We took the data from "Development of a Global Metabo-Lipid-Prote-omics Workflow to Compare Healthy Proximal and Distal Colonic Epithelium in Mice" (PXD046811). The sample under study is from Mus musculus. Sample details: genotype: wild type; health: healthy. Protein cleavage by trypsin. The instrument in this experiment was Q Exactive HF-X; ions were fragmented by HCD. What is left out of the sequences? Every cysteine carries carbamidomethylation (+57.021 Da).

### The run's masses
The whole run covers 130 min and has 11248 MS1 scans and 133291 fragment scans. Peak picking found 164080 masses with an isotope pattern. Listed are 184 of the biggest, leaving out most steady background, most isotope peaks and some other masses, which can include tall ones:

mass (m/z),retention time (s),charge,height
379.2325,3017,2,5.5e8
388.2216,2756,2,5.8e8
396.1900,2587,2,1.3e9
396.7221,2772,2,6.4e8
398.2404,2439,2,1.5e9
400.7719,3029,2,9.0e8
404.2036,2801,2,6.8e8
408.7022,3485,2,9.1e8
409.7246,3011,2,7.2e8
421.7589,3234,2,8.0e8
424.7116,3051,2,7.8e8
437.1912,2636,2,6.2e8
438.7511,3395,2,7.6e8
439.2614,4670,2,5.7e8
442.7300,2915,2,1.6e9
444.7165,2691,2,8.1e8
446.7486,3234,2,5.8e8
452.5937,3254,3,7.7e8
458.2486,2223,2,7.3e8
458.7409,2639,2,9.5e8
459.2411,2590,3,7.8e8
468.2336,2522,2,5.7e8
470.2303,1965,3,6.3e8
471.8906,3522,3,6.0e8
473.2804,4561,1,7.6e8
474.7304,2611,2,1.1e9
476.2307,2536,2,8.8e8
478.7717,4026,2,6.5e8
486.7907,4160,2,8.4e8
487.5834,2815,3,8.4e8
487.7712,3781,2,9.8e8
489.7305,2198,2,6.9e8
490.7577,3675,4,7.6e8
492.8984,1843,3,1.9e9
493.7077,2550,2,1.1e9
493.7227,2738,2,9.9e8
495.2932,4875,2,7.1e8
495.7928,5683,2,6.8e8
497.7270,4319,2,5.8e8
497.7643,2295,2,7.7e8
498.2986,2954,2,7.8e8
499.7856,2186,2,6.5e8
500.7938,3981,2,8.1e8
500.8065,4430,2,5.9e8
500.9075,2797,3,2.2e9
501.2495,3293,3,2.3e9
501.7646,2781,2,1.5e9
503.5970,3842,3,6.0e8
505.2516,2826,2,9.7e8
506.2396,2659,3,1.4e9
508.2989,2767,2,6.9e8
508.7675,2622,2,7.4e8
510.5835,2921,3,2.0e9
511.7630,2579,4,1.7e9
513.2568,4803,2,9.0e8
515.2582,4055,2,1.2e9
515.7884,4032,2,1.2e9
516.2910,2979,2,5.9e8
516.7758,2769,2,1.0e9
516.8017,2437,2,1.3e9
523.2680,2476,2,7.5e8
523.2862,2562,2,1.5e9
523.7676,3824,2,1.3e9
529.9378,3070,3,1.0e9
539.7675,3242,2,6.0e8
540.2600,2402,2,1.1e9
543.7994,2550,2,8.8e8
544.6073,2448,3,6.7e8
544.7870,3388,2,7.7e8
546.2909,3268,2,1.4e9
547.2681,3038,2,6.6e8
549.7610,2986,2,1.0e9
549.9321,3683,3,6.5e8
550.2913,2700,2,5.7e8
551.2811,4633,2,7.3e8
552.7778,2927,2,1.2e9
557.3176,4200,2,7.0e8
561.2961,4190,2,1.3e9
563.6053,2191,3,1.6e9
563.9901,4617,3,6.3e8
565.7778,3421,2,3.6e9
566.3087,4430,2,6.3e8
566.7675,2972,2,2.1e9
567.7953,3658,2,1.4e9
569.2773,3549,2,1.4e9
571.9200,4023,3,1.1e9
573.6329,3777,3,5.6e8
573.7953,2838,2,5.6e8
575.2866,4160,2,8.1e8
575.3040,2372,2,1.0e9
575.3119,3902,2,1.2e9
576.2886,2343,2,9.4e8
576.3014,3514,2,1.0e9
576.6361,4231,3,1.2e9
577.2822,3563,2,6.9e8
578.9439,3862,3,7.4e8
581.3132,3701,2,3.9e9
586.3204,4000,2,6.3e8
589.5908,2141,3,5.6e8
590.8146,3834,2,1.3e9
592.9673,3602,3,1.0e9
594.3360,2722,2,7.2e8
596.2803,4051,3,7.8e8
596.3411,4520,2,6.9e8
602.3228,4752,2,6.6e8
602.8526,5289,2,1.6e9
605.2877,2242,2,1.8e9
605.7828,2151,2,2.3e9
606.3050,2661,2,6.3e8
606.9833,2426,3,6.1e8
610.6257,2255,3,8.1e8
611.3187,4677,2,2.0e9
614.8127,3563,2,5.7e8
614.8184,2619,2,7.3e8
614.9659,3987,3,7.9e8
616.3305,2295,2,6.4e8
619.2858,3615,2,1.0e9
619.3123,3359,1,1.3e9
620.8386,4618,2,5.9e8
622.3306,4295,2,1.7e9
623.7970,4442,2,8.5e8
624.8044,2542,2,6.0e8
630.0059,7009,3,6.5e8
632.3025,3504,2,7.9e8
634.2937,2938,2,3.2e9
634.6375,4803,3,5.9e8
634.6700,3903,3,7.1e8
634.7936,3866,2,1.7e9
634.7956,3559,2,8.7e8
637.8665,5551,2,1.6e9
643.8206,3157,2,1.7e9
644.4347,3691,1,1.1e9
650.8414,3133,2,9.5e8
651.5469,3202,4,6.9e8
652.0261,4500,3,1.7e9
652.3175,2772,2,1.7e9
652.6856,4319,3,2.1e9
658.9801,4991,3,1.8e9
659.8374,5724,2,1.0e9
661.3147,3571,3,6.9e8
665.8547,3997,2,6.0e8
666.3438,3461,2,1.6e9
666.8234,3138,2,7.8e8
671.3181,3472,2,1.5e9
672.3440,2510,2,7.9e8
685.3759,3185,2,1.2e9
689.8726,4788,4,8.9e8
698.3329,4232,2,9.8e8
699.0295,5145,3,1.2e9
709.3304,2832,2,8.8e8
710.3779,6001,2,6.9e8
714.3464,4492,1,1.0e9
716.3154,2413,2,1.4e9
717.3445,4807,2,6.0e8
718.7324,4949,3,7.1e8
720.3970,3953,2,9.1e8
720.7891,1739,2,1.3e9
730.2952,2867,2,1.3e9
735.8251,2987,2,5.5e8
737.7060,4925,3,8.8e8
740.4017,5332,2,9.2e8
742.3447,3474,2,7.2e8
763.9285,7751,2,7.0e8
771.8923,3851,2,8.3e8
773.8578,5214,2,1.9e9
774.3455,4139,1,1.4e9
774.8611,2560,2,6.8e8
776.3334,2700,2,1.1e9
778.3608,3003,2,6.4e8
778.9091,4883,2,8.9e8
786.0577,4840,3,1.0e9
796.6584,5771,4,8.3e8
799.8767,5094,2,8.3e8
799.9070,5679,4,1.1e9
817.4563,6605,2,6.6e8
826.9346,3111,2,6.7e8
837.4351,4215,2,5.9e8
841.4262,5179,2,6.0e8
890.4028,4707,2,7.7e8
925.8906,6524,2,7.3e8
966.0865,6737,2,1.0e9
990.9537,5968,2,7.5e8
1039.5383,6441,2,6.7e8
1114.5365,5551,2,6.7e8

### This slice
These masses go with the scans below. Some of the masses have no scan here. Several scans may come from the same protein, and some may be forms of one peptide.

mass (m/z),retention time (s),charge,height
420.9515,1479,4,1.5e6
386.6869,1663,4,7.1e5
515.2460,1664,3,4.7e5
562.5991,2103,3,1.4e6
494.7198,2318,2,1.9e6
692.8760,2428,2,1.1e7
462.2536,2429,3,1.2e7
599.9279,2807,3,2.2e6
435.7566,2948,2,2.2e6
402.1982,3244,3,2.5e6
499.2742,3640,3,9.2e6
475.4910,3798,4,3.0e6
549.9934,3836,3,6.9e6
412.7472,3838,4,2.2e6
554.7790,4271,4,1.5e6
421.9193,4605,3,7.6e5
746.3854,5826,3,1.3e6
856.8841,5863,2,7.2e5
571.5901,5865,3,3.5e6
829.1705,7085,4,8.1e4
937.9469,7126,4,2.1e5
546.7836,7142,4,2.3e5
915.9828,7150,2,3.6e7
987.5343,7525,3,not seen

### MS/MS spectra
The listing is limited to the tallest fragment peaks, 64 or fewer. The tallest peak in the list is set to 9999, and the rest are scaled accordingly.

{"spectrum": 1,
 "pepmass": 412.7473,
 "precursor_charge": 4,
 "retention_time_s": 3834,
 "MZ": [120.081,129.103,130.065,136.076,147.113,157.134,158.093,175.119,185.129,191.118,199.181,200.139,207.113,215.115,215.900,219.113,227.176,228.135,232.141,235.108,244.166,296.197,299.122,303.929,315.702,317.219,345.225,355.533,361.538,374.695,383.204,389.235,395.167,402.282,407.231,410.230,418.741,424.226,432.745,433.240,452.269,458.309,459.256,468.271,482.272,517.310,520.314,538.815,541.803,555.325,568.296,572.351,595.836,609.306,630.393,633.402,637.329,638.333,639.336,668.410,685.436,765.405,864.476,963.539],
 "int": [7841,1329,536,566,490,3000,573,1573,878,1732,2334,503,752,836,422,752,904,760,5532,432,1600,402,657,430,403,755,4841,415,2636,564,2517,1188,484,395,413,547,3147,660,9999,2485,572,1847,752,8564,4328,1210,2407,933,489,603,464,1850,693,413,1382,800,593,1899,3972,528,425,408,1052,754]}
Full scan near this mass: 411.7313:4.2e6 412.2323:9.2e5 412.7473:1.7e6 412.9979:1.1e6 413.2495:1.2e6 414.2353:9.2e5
Assigned peaks: [(175.119, "y1"), (232.141, "y2"), (345.225, "y3"), (458.309, "y4"), (572.351, "y5"), (685.436, "y6"), (200.139, "b2"), (765.405, "b7"), (383.204, "b7(2+)"), (864.476, "b8"), (963.539, "b9"), (482.272, "b9(2+)"), (538.815, "b10(2+)"), (595.836, "b11(2+)"), (158.093, "y1-NH3"), (215.115, "y2-NH3"), (555.325, "y5-NH3"), (668.410, "y6-NH3"), (374.695, "b7-NH3(2+)"), (424.226, "b8-NH3(2+)")]
Top hit: KAVQHSNVVINLIGR
Match probability: 99%
Source protein: NADH dehydrogenase [ubiquinone] 1 alpha subcomplex subunit 9, mitochondrial (Ndufa9, Q9DC69)

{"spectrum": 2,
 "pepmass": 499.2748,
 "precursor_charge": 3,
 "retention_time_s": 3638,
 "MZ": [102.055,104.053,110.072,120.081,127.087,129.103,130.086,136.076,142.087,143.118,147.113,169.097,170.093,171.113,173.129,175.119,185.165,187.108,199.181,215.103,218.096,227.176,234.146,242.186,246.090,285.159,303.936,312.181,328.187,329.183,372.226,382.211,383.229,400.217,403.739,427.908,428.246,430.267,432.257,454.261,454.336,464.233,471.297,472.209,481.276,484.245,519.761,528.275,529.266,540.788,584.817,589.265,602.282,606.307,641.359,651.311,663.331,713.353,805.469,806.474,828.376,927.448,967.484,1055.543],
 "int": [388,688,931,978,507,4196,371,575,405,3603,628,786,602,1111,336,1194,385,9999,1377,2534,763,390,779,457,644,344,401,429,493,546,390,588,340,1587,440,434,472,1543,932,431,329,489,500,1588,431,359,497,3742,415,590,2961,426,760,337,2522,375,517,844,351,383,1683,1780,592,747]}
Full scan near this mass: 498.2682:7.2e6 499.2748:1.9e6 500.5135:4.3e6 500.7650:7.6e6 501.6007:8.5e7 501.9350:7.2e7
Assigned peaks: [(175.119, "y1"), (312.181, "y2"), (472.209, "y3"), (713.353, "y5"), (828.376, "y6"), (927.448, "y7"), (1055.543, "y8"), (528.275, "y8(2+)"), (584.817, "y9(2+)"), (641.359, "y10(2+)"), (427.908, "y10(3+)"), (215.103, "b2"), (328.187, "b3"), (519.761, "y8-NH3(2+)"), (383.229, "b7-H2O(2+)"), (187.108, "a2"), (199.181, "internal II-CO"), (227.176, "internal II"), (242.186, "internal IK"), (110.072, "Imm-H"), (428.246, "y10(3+)+i")]
Top hit: DVIIKVDQICHR
Match probability: 99%
Source protein: SUMO-activating enzyme subunit 1 (Sae1, Q9R1T2)

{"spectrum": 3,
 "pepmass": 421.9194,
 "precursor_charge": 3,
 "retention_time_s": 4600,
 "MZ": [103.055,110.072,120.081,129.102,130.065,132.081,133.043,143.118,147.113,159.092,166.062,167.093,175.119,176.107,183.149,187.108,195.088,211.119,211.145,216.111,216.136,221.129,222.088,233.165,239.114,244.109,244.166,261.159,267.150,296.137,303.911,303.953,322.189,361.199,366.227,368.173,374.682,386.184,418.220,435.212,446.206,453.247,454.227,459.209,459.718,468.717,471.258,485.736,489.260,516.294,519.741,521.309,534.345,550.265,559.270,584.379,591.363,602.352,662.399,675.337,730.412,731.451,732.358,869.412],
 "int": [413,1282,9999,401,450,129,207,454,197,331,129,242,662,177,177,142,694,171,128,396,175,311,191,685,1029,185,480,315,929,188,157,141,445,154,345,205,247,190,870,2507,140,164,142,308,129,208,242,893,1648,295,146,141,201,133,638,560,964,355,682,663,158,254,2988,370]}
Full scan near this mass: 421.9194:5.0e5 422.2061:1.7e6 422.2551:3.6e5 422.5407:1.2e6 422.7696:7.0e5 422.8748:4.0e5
Assigned peaks: [(175.119, "y1"), (322.189, "y2"), (534.345, "y4"), (591.363, "y5"), (662.399, "y6"), (602.352, "b6"), (730.412, "b8"), (471.258, "b5-H2O"), (120.081, "Imm-F")]
Top hit: KTGTTIAGLVFR
Match probability: 99%
Source protein: Proteasome subunit beta type-10 (Psmb10, O35955)
Another precursor seems to contribute: FFTHGWAGWR/3 at m/z 422.21, with y2 361.199, y3 418.220, y4 489.260, y5 675.337, y6 732.358

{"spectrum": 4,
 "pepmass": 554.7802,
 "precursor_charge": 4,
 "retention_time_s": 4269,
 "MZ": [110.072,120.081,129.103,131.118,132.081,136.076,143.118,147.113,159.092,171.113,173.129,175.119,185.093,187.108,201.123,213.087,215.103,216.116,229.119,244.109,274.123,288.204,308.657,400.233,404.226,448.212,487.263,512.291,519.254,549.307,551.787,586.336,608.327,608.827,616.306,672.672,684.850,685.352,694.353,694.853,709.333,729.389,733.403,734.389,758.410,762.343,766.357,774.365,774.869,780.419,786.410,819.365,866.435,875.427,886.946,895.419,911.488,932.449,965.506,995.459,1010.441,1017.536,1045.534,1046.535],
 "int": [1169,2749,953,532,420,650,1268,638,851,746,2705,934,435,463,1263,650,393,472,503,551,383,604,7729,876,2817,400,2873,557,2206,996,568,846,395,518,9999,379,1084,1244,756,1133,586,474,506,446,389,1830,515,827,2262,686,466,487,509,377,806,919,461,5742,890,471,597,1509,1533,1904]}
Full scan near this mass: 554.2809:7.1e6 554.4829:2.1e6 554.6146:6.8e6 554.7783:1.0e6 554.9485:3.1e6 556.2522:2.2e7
Assigned peaks: [(147.113, "y1"), (758.410, "y7"), (512.291, "y9(2+)"), (729.389, "y13(2+)"), (886.946, "y16(2+)"), (672.672, "y18(3+)"), (201.123, "b2"), (519.254, "b14(3+)"), (129.103, "y1-H2O"), (173.129, "a2"), (110.072, "Imm-H"), (120.081, "Imm-F"), (159.092, "Imm-W")]
Top hit: SIGWGEEFSLSKHPQGTEVK
Match probability: 90%
Source protein: Protein archease (Zbtb8os, Q505B7)

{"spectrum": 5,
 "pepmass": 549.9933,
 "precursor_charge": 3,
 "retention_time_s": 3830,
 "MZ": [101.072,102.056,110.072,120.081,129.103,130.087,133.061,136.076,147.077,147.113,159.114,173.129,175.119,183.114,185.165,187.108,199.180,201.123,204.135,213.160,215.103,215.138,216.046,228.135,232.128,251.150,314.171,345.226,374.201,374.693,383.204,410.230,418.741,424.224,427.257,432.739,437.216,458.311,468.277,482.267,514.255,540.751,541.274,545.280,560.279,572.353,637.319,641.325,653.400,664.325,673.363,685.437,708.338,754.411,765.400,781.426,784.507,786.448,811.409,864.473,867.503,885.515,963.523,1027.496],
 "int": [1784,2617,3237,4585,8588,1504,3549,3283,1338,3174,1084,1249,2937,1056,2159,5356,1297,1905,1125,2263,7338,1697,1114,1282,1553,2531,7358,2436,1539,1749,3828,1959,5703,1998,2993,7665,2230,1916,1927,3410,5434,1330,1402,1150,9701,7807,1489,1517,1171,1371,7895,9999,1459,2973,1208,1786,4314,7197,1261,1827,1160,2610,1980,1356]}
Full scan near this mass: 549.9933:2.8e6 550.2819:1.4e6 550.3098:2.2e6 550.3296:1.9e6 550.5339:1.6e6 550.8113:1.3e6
Same neutral mass as scan 1, in a different charge state and at about the same time. Recurring here: scan 1's b7(2+), b8, b9(2+), y1, y3, y4, y5 and y6.
Assigned peaks: [(175.119, "y1"), (345.226, "y3"), (458.311, "y4"), (572.353, "y5"), (685.437, "y6"), (784.507, "y7"), (765.400, "b7"), (383.204, "b7(2+)"), (864.473, "b8"), (432.739, "b8(2+)"), (482.267, "b9(2+)"), (183.114, "b2-NH3"), (374.201, "b7-H2O(2+)"), (374.693, "b7-NH3(2+)"), (424.224, "b8-NH3(2+)"), (101.072, "Imm-Q"), (110.072, "Imm-H")]
Top hit: KAVQHSNVVINLIGR
Match probability: 99%
Source protein: NADH dehydrogenase [ubiquinone] 1 alpha subcomplex subunit 9, mitochondrial (Ndufa9, Q9DC69)
Another precursor seems to contribute: DVVLIGEQAR/2 at m/z 550.31, with b2 215.103, b3 314.171, b4 427.257, y5 560.279, y6 673.363, y7 786.448, y8 885.515

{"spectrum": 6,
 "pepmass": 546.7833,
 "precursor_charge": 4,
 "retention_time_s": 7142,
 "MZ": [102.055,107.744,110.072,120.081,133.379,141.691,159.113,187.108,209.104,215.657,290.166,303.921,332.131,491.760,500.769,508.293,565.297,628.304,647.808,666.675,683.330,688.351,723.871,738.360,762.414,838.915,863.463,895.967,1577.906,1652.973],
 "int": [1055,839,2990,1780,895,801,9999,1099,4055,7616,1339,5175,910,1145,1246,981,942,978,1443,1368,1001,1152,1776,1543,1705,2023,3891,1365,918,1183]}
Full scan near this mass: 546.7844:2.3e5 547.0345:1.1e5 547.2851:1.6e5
Assigned peaks: [(762.414, "y6"), (863.463, "y7"), (500.769, "y8(2+)"), (688.351, "y11(2+)"), (723.871, "y12(2+)"), (838.915, "y14(2+)"), (666.675, "y17(3+)"), (187.108, "b2"), (508.293, "b5"), (491.760, "y8-H2O(2+)"), (565.297, "y9-H2O(2+)"), (159.113, "a2"), (209.104, "internal AH"), (102.055, "Imm-E"), (110.072, "Imm-H"), (120.081, "Imm-F")]
Top hit: SVAHITEADLFHTIETLMR
Match probability: 90%
Source protein: CCR4-NOT transcription complex subunit 1 (Cnot1, Q6ZQ08)

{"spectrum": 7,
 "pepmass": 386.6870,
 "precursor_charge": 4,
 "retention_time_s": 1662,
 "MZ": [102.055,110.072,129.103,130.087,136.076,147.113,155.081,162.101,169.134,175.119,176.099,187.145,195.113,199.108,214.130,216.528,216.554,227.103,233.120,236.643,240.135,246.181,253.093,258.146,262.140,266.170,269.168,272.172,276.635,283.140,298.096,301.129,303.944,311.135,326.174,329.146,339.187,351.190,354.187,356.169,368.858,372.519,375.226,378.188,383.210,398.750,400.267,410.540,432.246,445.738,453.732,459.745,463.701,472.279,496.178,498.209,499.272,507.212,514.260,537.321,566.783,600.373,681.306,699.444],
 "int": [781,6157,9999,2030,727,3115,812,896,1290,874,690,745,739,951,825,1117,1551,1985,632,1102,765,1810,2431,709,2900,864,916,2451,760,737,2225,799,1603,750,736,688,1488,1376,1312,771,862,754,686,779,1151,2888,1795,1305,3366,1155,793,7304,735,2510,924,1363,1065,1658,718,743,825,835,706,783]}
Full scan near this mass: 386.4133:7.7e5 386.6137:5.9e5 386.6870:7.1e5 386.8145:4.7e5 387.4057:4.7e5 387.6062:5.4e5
Assigned peaks: [(147.113, "y1"), (262.140, "y2"), (375.226, "y3"), (432.246, "y4"), (253.093, "b2"), (496.178, "b5"), (463.701, "b9(2+)"), (507.212, "b10(2+)"), (129.103, "y1-H2O"), (130.087, "y1-NH3"), (498.209, "b10-H2O(2+)"), (110.072, "Imm-H")]
Top hit: DHGADVHHGSVGLDK
Match probability: 99%
Source protein: Multiple coagulation factor deficiency protein 2 homolog (Mcfd2, Q8K5B2)

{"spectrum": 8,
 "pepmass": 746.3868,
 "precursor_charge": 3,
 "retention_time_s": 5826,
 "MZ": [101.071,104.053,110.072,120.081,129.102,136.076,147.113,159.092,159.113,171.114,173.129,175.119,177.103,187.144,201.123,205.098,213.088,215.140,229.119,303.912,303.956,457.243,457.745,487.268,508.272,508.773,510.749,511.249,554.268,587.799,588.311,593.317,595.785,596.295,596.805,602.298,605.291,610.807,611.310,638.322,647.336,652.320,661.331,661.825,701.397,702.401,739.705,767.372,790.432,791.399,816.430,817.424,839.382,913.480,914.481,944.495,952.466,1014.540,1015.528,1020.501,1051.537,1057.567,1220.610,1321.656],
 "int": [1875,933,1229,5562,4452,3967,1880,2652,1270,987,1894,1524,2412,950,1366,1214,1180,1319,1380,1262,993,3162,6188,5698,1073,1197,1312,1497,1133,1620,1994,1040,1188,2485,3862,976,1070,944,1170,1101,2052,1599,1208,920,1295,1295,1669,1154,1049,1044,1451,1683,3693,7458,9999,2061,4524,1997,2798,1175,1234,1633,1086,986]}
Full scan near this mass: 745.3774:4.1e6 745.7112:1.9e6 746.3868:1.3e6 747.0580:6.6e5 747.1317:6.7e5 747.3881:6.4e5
Assigned peaks: [(147.113, "y1"), (817.424, "y7"), (914.481, "y8"), (457.745, "y8(2+)"), (1015.528, "y9"), (508.272, "y9(2+)"), (593.317, "y11(2+)"), (611.310, "b10(2+)"), (661.825, "b11(2+)"), (129.102, "y1-H2O"), (602.298, "b10-H2O(2+)"), (136.076, "Imm-Y"), (508.773, "y9(2+)+i")]
Top hit: CYTPPLYRGITPCKPGDIK with an M+1 precursor
Match probability: 55%
Source protein: Dihydroxyacetone phosphate acyltransferase (Gnpat, P98192), if the peptide is right

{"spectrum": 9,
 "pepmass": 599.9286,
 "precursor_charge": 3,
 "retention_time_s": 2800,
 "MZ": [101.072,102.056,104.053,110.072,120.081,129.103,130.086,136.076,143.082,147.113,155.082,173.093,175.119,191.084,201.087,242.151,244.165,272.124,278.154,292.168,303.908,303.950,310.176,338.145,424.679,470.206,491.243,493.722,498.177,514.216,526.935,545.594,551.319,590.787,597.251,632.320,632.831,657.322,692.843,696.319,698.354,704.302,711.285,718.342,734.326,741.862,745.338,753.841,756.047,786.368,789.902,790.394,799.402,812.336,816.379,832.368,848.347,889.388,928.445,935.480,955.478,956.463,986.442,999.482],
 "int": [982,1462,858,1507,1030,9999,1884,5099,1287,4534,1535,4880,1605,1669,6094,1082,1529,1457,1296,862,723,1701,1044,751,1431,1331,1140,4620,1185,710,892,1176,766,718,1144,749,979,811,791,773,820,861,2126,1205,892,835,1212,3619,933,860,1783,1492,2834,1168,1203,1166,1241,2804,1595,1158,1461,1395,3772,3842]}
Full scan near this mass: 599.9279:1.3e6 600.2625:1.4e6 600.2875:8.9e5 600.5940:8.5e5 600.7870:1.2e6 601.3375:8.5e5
Assigned peaks: [(147.113, "y1"), (310.176, "y2"), (470.206, "y3"), (745.338, "y5"), (832.368, "y6"), (889.388, "y7"), (986.442, "y8"), (493.722, "y8(2+)"), (201.087, "b2"), (338.145, "b3"), (498.177, "b4"), (597.251, "b5"), (711.285, "b6"), (812.336, "b7"), (129.103, "y1-H2O"), (130.086, "y1-NH3"), (292.168, "y2-H2O"), (173.093, "a2"), (155.082, "internal PG"), (101.072, "Imm-Q"), (102.056, "Imm-E"), (110.072, "Imm-H"), (120.081, "Imm-F"), (136.076, "Imm-Y")]
Top hit: AEHCVNTPGSFQCYK
Match probability: 99%
Source protein: Fibulin-2 (Fbln2, P37889)
Another precursor seems to contribute: AEAETM[+15.9949]YQIK/2 at m/z 600.28, with b3 272.124, y4 551.319, y5 698.354, y6 799.402, y7 928.445, y8 999.482

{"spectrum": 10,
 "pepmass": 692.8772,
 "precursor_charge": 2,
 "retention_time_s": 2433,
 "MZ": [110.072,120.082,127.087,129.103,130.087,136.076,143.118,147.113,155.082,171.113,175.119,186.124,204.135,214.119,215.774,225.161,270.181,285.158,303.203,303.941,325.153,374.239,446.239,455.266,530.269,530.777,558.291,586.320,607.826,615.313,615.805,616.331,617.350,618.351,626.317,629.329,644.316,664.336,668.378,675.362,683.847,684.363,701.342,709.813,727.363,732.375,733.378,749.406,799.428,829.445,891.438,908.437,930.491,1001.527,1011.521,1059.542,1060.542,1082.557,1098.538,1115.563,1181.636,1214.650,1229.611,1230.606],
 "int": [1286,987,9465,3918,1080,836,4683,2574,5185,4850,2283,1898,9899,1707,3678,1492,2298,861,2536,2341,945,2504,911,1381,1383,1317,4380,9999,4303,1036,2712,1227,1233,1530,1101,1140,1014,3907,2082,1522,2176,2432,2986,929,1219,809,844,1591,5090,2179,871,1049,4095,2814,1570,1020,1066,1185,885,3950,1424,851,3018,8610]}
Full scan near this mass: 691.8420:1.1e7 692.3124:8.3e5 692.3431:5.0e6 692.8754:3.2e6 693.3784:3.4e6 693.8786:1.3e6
Assigned peaks: [(147.113, "y1"), (204.135, "y2"), (303.203, "y3"), (374.239, "y4"), (586.320, "y6"), (701.342, "y7"), (829.445, "y8"), (930.491, "y9"), (1001.527, "y10"), (1115.563, "y11"), (558.291, "y11(2+)"), (1214.650, "y12"), (607.826, "y12(2+)"), (171.113, "b2"), (270.181, "b3"), (455.266, "b5"), (799.428, "b8"), (1011.521, "b10"), (1082.557, "b11"), (1181.636, "b12"), (129.103, "y1-H2O"), (130.087, "y1-NH3"), (186.124, "y2-H2O"), (1098.538, "y11-NH3"), (143.118, "a2"), (684.363, "precursor-NH3(2+)"), (214.119, "internal VN"), (285.158, "internal VNA")]
Top hit: GIVNATKDPDAVGK
Match probability: 99%
Source protein: NADH dehydrogenase [ubiquinone] 1 alpha subcomplex subunit 9, mitochondrial (Ndufa9, Q9DC69)

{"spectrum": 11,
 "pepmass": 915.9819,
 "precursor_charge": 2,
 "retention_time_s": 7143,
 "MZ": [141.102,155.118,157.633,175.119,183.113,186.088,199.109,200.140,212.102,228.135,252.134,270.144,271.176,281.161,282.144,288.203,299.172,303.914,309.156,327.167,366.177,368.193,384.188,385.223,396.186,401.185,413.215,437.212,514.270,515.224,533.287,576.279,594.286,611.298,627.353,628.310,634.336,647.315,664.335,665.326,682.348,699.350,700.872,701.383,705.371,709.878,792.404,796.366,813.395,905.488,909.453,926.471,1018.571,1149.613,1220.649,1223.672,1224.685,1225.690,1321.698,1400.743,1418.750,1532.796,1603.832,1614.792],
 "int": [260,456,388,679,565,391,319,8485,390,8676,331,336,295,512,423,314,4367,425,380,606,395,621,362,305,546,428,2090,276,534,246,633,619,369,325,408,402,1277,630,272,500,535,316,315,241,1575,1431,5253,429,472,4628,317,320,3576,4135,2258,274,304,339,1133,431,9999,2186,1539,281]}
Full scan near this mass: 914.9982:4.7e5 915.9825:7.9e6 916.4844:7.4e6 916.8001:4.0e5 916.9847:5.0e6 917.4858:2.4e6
Assigned peaks: [(175.119, "y1"), (288.203, "y2"), (533.287, "y4"), (634.336, "y5"), (705.371, "y6"), (792.404, "y7"), (905.488, "y8"), (1018.571, "y9"), (1149.613, "y10"), (1220.649, "y11"), (1321.698, "y12"), (1418.750, "y13"), (709.878, "y13(2+)"), (1532.796, "y14"), (1603.832, "y15"), (228.135, "b2"), (299.172, "b3"), (413.215, "b4"), (682.348, "b7"), (813.395, "b8"), (926.471, "b9"), (1400.743, "y13-H2O"), (700.872, "y13-H2O(2+)"), (281.161, "b3-H2O"), (282.144, "b3-NH3"), (396.186, "b4-NH3"), (594.286, "b6-NH3"), (664.335, "b7-H2O"), (665.326, "b7-NH3"), (796.366, "b8-NH3"), (909.453, "b9-NH3"), (200.140, "a2"), (271.176, "a3"), (385.223, "a4"), (186.088, "internal AN"), (199.109, "internal PT"), (212.102, "internal NP"), (252.134, "internal PTA-H2O"), (270.144, "internal PTA"), (384.188, "internal ANPT"), (401.185, "internal PTAM"), (514.270, "internal PTAML"), (627.353, "internal PTAMLL")]
Top hit: NIANPTAMLLSATNMLR
Match probability: 99%
Source protein: Isocitrate dehydrogenase [NAD] subunit, mitochondrial (Idh3b, Q91VA7)

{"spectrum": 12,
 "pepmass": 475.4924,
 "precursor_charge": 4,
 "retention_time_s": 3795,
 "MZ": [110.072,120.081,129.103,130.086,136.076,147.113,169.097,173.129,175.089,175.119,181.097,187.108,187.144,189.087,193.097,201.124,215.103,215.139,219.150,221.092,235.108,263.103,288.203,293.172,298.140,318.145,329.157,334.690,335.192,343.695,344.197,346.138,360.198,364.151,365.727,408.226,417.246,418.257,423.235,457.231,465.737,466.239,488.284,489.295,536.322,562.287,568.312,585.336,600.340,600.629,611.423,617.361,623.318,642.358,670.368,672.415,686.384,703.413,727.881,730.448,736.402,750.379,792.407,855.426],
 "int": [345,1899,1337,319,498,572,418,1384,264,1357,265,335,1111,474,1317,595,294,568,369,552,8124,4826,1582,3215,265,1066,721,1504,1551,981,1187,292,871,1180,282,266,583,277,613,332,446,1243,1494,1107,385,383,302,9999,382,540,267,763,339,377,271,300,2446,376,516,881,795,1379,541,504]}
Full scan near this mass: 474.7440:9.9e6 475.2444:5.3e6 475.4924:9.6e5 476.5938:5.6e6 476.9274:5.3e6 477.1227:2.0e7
Assigned peaks: [(147.113, "y1"), (855.426, "y7"), (670.368, "y11(2+)"), (727.881, "y12(2+)"), (792.407, "y13(2+)"), (562.287, "y14(3+)"), (600.629, "y15(3+)"), (215.103, "b2"), (129.103, "y1-H2O"), (130.086, "y1-NH3"), (298.140, "b3-H2O"), (187.108, "a2"), (120.081, "Imm-F")]
Top hit: VDTEDVEKKPESFFTK
Match probability: 90%
Source protein: SUMO-activating enzyme subunit 1 (Sae1, Q9R1T2)
Another precursor seems to contribute: DFTPAELR/2 at m/z 474.74, with y1 175.119, b2 263.103, y2 288.203, b3 364.151, y3 417.246, y4 488.284, y5 585.336, y6 686.384

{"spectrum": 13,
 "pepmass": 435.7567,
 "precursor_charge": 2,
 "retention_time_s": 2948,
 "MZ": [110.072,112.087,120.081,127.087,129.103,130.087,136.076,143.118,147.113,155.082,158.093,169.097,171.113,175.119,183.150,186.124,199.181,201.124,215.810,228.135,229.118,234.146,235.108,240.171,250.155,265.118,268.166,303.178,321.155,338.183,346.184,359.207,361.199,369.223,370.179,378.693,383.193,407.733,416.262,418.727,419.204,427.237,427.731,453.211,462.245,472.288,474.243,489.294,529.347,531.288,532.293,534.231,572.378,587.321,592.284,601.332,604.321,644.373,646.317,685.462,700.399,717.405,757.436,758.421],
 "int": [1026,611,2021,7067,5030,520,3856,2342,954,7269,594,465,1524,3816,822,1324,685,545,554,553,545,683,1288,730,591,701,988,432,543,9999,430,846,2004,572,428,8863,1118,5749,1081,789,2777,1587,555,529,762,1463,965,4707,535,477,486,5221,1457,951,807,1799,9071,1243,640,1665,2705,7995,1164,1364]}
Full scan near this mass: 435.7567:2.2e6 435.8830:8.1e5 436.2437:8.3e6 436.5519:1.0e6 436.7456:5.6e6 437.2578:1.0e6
Assigned peaks: [(175.119, "y1"), (472.288, "y4"), (601.332, "y5"), (700.399, "y6"), (171.113, "b2"), (158.093, "y1-NH3"), (228.135, "y4-NH3(2+)"), (143.118, "a2"), (112.087, "Imm-R-NH3")]
Top hit: AVVESLPR
Match probability: 90%
Source protein: E3 ubiquitin-protein ligase RNF181 (Rnf181, Q9CY62)
Another precursor seems to contribute: GPLDKWR/2 at m/z 436.24, with b2 155.082, b3 268.166, y2 361.199, b4 383.193, y3 489.294, y4 604.321, y5 717.405

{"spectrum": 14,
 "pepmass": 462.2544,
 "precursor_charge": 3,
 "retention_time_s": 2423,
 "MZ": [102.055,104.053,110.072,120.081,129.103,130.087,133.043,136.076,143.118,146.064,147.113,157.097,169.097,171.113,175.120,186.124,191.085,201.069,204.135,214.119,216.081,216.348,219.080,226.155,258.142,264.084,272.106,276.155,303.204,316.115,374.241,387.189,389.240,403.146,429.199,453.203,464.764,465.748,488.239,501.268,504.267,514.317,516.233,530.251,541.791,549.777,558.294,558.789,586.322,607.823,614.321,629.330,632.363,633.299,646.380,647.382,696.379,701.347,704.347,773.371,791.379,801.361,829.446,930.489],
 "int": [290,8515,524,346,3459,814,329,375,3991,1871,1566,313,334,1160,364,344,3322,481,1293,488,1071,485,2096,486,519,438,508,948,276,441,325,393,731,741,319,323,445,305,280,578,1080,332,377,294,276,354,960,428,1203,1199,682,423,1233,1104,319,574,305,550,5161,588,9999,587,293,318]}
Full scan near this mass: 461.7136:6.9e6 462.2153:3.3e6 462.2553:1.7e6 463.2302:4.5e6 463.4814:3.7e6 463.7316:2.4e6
The same neutral mass as scan 10, in a different charge state and at about the same time. Shared peaks include that scan's y3, y4, y6, y7, y8, y9, y11(2+) and y12(2+).
Assigned peaks: [(147.113, "y1"), (204.135, "y2"), (303.204, "y3"), (374.241, "y4"), (586.322, "y6"), (701.347, "y7"), (829.446, "y8"), (930.489, "y9"), (465.748, "y9(2+)"), (501.268, "y10(2+)"), (558.294, "y11(2+)"), (607.823, "y12(2+)"), (171.113, "b2"), (129.103, "y1-H2O"), (130.087, "y1-NH3"), (186.124, "y2-H2O"), (549.777, "y11-NH3(2+)"), (143.118, "a2")]
Top hit: GIVNATKDPDAVGK
Match probability: 99%
Source protein: NADH dehydrogenase [ubiquinone] 1 alpha subcomplex subunit 9, mitochondrial (Ndufa9, Q9DC69)
Another precursor seems to contribute: MSAEDIEK/2 at m/z 461.71, with b2 219.080, y2 276.155, y3 389.240, y4 504.267, y6 704.347, y7 791.379

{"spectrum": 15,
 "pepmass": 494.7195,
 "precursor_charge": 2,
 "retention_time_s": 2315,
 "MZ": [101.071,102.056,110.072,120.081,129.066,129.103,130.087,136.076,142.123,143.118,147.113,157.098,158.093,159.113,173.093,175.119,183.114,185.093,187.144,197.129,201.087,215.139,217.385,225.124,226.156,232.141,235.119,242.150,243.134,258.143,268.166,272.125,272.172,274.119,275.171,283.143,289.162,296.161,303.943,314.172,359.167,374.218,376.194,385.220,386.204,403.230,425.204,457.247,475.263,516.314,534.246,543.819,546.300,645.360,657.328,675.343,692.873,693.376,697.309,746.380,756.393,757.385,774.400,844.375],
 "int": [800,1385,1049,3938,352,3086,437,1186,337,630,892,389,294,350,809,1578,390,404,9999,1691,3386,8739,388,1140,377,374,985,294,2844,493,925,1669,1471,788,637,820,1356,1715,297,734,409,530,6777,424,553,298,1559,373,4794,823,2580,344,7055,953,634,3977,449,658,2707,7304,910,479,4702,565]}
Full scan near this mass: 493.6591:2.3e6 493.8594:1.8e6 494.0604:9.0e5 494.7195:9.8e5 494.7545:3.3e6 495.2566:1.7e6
Assigned peaks: [(175.119, "y1"), (374.218, "y3"), (534.246, "y4"), (697.309, "y5"), (844.375, "y6"), (158.093, "y1-NH3"), (274.119, "b3-H2O"), (101.071, "Imm-Q"), (120.081, "Imm-F"), (136.076, "Imm-Y")]
Top hit: GSFYCQAR
Match probability: 90%
Source protein: Fibulin-2 (Fbln2, P37889)

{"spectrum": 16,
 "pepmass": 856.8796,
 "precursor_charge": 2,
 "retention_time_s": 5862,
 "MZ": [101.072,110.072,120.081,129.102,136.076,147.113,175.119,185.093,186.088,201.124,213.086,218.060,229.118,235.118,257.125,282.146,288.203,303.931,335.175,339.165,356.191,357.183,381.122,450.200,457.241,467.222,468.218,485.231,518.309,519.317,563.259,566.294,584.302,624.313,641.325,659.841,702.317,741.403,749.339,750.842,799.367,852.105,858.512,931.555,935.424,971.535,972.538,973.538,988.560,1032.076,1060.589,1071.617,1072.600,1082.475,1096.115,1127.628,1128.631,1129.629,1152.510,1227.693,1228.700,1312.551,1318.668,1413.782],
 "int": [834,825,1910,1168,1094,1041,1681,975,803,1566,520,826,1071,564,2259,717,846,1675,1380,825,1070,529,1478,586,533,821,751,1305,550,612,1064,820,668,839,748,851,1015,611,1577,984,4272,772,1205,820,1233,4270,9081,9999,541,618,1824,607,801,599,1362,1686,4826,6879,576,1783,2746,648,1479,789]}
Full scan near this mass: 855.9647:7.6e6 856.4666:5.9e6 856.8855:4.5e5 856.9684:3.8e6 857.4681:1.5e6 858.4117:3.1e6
Assigned peaks: [(147.113, "y1"), (335.175, "y3"), (450.200, "y4"), (1152.510, "y9"), (702.317, "y11(2+)"), (750.842, "y12(2+)"), (799.367, "y13(2+)"), (213.086, "b2"), (129.102, "y1-H2O"), (185.093, "a2"), (282.146, "a3"), (110.072, "Imm-H"), (120.081, "Imm-F")]
Top hit: DPPHNNFFFFDGMK
Match probability: 90%
Source protein: SUMO-activating enzyme subunit 1 (Sae1, Q9R1T2)
Another precursor seems to contribute: EVAGQVGVPLQDLMVR/2 at m/z 855.97, with y1 175.119, b2 229.118, y4 518.309, b6 584.302, b7 641.325, y8 971.535, y10 1127.628

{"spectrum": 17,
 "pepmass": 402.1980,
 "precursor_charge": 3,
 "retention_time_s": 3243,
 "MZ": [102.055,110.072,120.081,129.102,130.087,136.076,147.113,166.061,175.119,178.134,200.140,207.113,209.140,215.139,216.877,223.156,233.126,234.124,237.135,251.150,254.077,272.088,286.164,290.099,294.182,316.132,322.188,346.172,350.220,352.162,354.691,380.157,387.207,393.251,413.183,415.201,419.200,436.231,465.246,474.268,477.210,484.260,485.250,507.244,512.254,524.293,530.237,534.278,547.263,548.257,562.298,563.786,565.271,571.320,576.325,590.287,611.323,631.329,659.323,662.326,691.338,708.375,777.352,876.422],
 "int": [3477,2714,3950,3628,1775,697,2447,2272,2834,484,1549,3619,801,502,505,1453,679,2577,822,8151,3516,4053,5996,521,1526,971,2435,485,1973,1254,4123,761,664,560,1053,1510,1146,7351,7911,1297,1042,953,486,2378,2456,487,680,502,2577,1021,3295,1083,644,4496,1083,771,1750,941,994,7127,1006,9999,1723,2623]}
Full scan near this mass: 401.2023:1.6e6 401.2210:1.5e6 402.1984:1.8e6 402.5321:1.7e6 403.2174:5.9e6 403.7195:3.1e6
Assigned peaks: [(147.113, "y1"), (436.231, "y4"), (565.271, "y5"), (662.326, "y6"), (777.352, "y7"), (876.422, "y8"), (129.102, "y1-H2O"), (130.087, "y1-NH3"), (200.140, "y2-H2O"), (419.200, "y4-NH3"), (547.263, "y5-H2O"), (102.055, "Imm-E")]
Top hit: LSQVDPEM[+15.9949]AAK
Match probability: 90%
Source protein: tRNA dimethylallyltransferase (Trit1, Q80UN9)

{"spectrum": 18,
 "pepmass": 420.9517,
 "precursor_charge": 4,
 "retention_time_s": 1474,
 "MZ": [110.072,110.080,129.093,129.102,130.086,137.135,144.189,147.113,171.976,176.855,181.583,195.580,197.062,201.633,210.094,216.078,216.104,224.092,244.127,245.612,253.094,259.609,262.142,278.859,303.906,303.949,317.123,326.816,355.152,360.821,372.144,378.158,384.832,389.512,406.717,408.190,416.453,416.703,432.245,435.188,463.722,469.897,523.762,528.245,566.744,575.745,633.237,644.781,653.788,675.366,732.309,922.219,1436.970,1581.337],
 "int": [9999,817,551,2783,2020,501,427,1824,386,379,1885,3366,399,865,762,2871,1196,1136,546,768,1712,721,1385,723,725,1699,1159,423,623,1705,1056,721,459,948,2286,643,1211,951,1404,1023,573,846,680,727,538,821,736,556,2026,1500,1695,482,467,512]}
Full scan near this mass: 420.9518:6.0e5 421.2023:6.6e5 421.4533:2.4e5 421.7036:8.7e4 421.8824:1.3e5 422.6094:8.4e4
Relative to scan 7, the neutral mass is about 137.06 Da heavier. Shared peaks include scan 7's y1, y2 and y4. Moved by the same mass, divided by the ion's charge: that scan's b5 to 633.237 (b6 here), b10(2+) to 575.745 (b11(2+) here).
Assigned peaks: [(147.113, "y1"), (262.142, "y2"), (432.245, "y4"), (675.366, "y7"), (406.717, "y8(2+)"), (253.094, "b2"), (195.580, "b3(2+)"), (224.092, "b4(2+)"), (259.609, "b5(2+)"), (633.237, "b6"), (317.123, "b6(2+)"), (732.309, "b7"), (435.188, "b8(2+)"), (355.152, "b10(3+)"), (575.745, "b11(2+)"), (653.788, "b13(2+)"), (129.102, "y1-H2O"), (130.086, "y1-NH3"), (244.127, "y2-H2O"), (372.144, "b3-H2O"), (566.744, "b11-H2O(2+)"), (644.781, "b13-H2O(2+)"), (416.453, "precursor-H2O(4+)"), (110.072, "Imm-H"), (416.703, "precursor-H2O(4+)+i")]
Top hit: HDHGADVHHGSVGLDK
Match probability: 99%
Source protein: Multiple coagulation factor deficiency protein 2 homolog (Mcfd2, Q8K5B2)

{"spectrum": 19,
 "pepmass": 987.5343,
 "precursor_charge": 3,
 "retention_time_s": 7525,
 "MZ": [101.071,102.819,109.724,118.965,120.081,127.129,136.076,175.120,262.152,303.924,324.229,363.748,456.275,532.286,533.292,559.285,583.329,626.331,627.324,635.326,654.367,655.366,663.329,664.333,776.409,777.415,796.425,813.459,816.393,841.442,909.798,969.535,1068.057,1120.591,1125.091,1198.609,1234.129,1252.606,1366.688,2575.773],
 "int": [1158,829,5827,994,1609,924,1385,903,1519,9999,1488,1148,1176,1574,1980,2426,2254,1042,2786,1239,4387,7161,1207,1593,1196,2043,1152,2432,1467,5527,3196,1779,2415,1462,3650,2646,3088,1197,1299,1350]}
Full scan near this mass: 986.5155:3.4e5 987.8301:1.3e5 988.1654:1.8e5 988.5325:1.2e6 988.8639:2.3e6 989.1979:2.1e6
Assigned peaks: none made
Top hit: no peptide assigned

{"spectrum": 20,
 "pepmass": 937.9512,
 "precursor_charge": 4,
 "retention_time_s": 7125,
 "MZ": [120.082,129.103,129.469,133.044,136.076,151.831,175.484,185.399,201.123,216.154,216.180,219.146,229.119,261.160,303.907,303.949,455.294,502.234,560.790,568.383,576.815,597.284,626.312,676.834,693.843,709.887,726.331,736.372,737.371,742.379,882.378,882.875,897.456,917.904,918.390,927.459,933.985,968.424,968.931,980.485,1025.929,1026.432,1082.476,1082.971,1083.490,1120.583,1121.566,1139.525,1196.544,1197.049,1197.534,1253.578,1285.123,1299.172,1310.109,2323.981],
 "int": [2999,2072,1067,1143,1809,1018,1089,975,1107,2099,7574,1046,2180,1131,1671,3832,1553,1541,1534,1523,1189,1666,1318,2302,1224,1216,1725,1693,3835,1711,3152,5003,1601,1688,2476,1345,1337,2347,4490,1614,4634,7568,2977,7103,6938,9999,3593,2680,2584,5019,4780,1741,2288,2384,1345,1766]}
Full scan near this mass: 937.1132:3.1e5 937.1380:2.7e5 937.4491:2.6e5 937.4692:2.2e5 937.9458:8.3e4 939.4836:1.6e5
Assigned peaks: [(597.284, "y4"), (882.378, "y14(2+)"), (917.904, "y15(2+)"), (968.424, "y16(2+)"), (1025.929, "y17(2+)"), (1082.476, "y18(2+)"), (1196.544, "y20(2+)"), (455.294, "b4"), (568.383, "b5"), (736.372, "b13(2+)"), (1139.525, "y9-H2O"), (219.146, "b4-H2O(2+)"), (133.044, "Imm-C(cam)"), (136.076, "Imm-Y"), (882.875, "y14(2+)+i"), (968.931, "y16(2+)+i"), (1026.432, "y17(2+)+i"), (1082.971, "y18(2+)+i"), (1197.049, "y20(2+)+i")]
Top hit: KQVVIDGETCLLDILDTAGQEEYSAMRDQYMR with an M+1 precursor
Match probability: 85%
Source protein: GTPase KRas (Kras, P32883) (or a close relative)

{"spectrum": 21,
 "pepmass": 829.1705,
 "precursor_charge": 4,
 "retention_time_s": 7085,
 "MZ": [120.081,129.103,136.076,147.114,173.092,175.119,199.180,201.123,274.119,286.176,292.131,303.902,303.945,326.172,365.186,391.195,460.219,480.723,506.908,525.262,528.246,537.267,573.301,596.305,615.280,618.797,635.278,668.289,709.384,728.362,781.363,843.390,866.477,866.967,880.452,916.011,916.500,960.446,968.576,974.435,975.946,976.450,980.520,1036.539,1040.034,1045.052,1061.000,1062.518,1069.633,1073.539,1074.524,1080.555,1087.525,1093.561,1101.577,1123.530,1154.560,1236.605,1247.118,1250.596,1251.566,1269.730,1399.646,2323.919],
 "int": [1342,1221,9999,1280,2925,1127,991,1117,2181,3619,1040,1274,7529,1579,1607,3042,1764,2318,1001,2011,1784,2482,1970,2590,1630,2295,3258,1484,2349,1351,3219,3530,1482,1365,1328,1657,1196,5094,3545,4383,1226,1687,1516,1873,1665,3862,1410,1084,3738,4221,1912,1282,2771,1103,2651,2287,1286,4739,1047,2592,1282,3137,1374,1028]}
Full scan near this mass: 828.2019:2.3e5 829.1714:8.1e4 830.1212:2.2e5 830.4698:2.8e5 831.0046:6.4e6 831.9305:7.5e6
Assigned peaks: [(147.114, "y1"), (525.262, "y5"), (596.305, "y6"), (709.384, "y7"), (1080.555, "y11"), (668.289, "b6"), (781.363, "b7"), (880.452, "b8"), (1123.530, "b10"), (1236.605, "b11"), (618.797, "b11(2+)"), (1399.646, "b12"), (975.946, "b18(2+)"), (1061.000, "b20(2+)"), (129.103, "y1-H2O"), (391.195, "internal IYGG"), (120.081, "Imm-F"), (136.076, "Imm-Y"), (976.450, "b18(2+)+i")]
Top hit: HANVDMLVQDIYGGAHQTLGLSGNLIASSFGK
Match probability: 90%
Source protein: 4'-phosphopantetheine phosphatase (Pank4, Q80YV4)

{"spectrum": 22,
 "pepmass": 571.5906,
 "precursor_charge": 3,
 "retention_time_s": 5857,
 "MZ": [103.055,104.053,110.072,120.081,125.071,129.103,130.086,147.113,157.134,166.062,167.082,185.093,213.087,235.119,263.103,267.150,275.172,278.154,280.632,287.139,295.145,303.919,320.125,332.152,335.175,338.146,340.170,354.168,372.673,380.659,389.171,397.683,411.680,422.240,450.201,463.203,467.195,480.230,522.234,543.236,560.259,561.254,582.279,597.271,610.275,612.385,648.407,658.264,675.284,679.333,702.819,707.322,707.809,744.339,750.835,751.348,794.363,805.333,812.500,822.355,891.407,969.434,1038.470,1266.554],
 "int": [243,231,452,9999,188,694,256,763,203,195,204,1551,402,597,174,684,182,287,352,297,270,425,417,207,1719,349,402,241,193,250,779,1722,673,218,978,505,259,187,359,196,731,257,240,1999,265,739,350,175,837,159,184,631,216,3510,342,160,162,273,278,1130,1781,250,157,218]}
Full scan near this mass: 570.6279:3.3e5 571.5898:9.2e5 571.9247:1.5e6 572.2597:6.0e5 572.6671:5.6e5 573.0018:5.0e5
Same neutral mass as scan 16, in a different charge state and at about the same time. Shared peaks include that scan's b2, y1, y3, y4 and y12(2+).
Assigned peaks: [(147.113, "y1"), (278.154, "y2"), (335.175, "y3"), (450.201, "y4"), (597.271, "y5"), (744.339, "y6"), (372.673, "y6(2+)"), (891.407, "y7"), (1038.470, "y8"), (1266.554, "y10"), (750.835, "y12(2+)"), (213.087, "b2"), (675.284, "b6"), (338.146, "b6(2+)"), (822.355, "b7"), (411.680, "b7(2+)"), (129.103, "y1-H2O"), (130.086, "y1-NH3"), (543.236, "b5-H2O"), (658.264, "b6-NH3"), (805.333, "b7-NH3"), (185.093, "a2"), (794.363, "a7"), (235.119, "internal PH"), (263.103, "internal FD"), (267.150, "internal FF-CO"), (295.145, "internal FF"), (320.125, "internal FDG"), (463.203, "internal PHNN"), (467.195, "internal FFDG"), (560.259, "internal PPHNN"), (610.275, "internal PHNNF"), (707.322, "internal PPHNNF"), (104.053, "Imm-M"), (110.072, "Imm-H"), (120.081, "Imm-F")]
Top hit: DPPHNNFFFFDGMK
Match probability: 99%
Source protein: SUMO-activating enzyme subunit 1 (Sae1, Q9R1T2)

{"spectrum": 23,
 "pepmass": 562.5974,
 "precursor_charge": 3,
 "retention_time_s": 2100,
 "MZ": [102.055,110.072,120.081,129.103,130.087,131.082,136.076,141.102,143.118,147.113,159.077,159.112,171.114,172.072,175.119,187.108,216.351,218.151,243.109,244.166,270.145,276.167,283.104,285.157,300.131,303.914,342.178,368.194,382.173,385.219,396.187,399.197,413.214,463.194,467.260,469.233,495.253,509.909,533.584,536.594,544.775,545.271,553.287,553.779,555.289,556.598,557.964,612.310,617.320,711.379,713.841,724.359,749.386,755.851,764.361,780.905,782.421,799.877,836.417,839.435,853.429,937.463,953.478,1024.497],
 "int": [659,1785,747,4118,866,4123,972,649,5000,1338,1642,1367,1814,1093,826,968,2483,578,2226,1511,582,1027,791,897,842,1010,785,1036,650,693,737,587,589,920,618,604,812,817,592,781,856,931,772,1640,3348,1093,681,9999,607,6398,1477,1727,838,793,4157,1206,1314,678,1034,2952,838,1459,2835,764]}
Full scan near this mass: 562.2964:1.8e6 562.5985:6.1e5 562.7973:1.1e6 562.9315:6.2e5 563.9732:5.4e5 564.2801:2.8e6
Assigned peaks: [(147.113, "y1"), (218.151, "y2"), (713.841, "y12(2+)"), (764.361, "y13(2+)"), (509.909, "y13(3+)"), (799.877, "y14(2+)"), (159.077, "b2"), (129.103, "y1-H2O"), (130.087, "y1-NH3"), (396.187, "y7-NH3(2+)"), (755.851, "y13-NH3(2+)"), (131.082, "a2"), (556.598, "precursor-H2O(3+)"), (102.055, "Imm-E"), (120.081, "Imm-F")]
Top hit: SATADREFSKEDMAK
Match probability: 90%
Source protein: 4'-phosphopantetheine phosphatase (Pank4, Q80YV4)

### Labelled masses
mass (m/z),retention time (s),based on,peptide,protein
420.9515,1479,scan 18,HDHGADVHHGSVGLDK,Mcfd2
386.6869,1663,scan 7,DHGADVHHGSVGLDK,Mcfd2
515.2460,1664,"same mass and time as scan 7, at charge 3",DHGADVHHGSVGLDK,Mcfd2
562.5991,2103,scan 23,SATADREFSKEDMAK,Pank4
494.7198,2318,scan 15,GSFYCQAR,Fbln2
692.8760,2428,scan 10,GIVNATKDPDAVGK,Ndufa9
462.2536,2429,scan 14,GIVNATKDPDAVGK,Ndufa9
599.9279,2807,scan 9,AEHCVNTPGSFQCYK,Fbln2
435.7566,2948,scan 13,AVVESLPR,Rnf181
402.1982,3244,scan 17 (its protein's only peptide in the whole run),LSQVDPEM[+15.9949]AAK,Trit1 (rests on one peptide)
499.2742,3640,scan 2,DVIIKVDQICHR,Sae1
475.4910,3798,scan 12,VDTEDVEKKPESFFTK,Sae1
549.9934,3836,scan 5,KAVQHSNVVINLIGR,Ndufa9
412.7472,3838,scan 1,KAVQHSNVVINLIGR,Ndufa9
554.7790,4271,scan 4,SIGWGEEFSLSKHPQGTEVK,Zbtb8os
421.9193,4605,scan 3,KTGTTIAGLVFR,Psmb10
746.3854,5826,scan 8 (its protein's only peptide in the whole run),CYTPPLYRGITPCKPGDIK with an M+1 precursor (uncertain),"Gnpat, if the peptide is right (rests on one peptide)"
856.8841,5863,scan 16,DPPHNNFFFFDGMK,Sae1
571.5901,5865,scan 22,DPPHNNFFFFDGMK,Sae1
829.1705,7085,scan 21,HANVDMLVQDIYGGAHQTLGLSGNLIASSFGK,Pank4
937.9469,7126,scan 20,KQVVIDGETCLLDILDTAGQEEYSAMRDQYMR with an M+1 precursor,Kras (or a close relative)
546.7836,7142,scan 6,SVAHITEADLFHTIETLMR,Cnot1
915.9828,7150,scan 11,NIANPTAMLLSATNMLR,Idh3b
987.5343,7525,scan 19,not assigned,-

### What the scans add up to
- Scans 1, 5, 10 and 14: 2 peptides of NADH dehydrogenase [ubiquinone] 1 alpha subcomplex subunit 9, mitochondrial (Ndufa9, Q9DC69). These scans cover residues 118-132 and 248-261 of its 377 residues.
- Scans 2, 12, 16 and 22: 3 peptides of SUMO-activating enzyme subunit 1 (Sae1, Q9R1T2). These scans cover residues 114-129, 141-152 and 326-339 of its 350 residues.
- Scans 7 and 18: 2 peptides of Multiple coagulation factor deficiency protein 2 homolog (Mcfd2, Q8K5B2). These scans cover residues 27-42 of its 145 residues.
- Scans 9 and 15: 2 peptides of Fibulin-2 (Fbln2, P37889). These scans cover residues 770-784 and 823-830 of its 1221 residues.
- Scans 21 and 23: 2 peptides of 4'-phosphopantetheine phosphatase (Pank4, Q80YV4). These scans cover residues 247-293 of its 820 residues.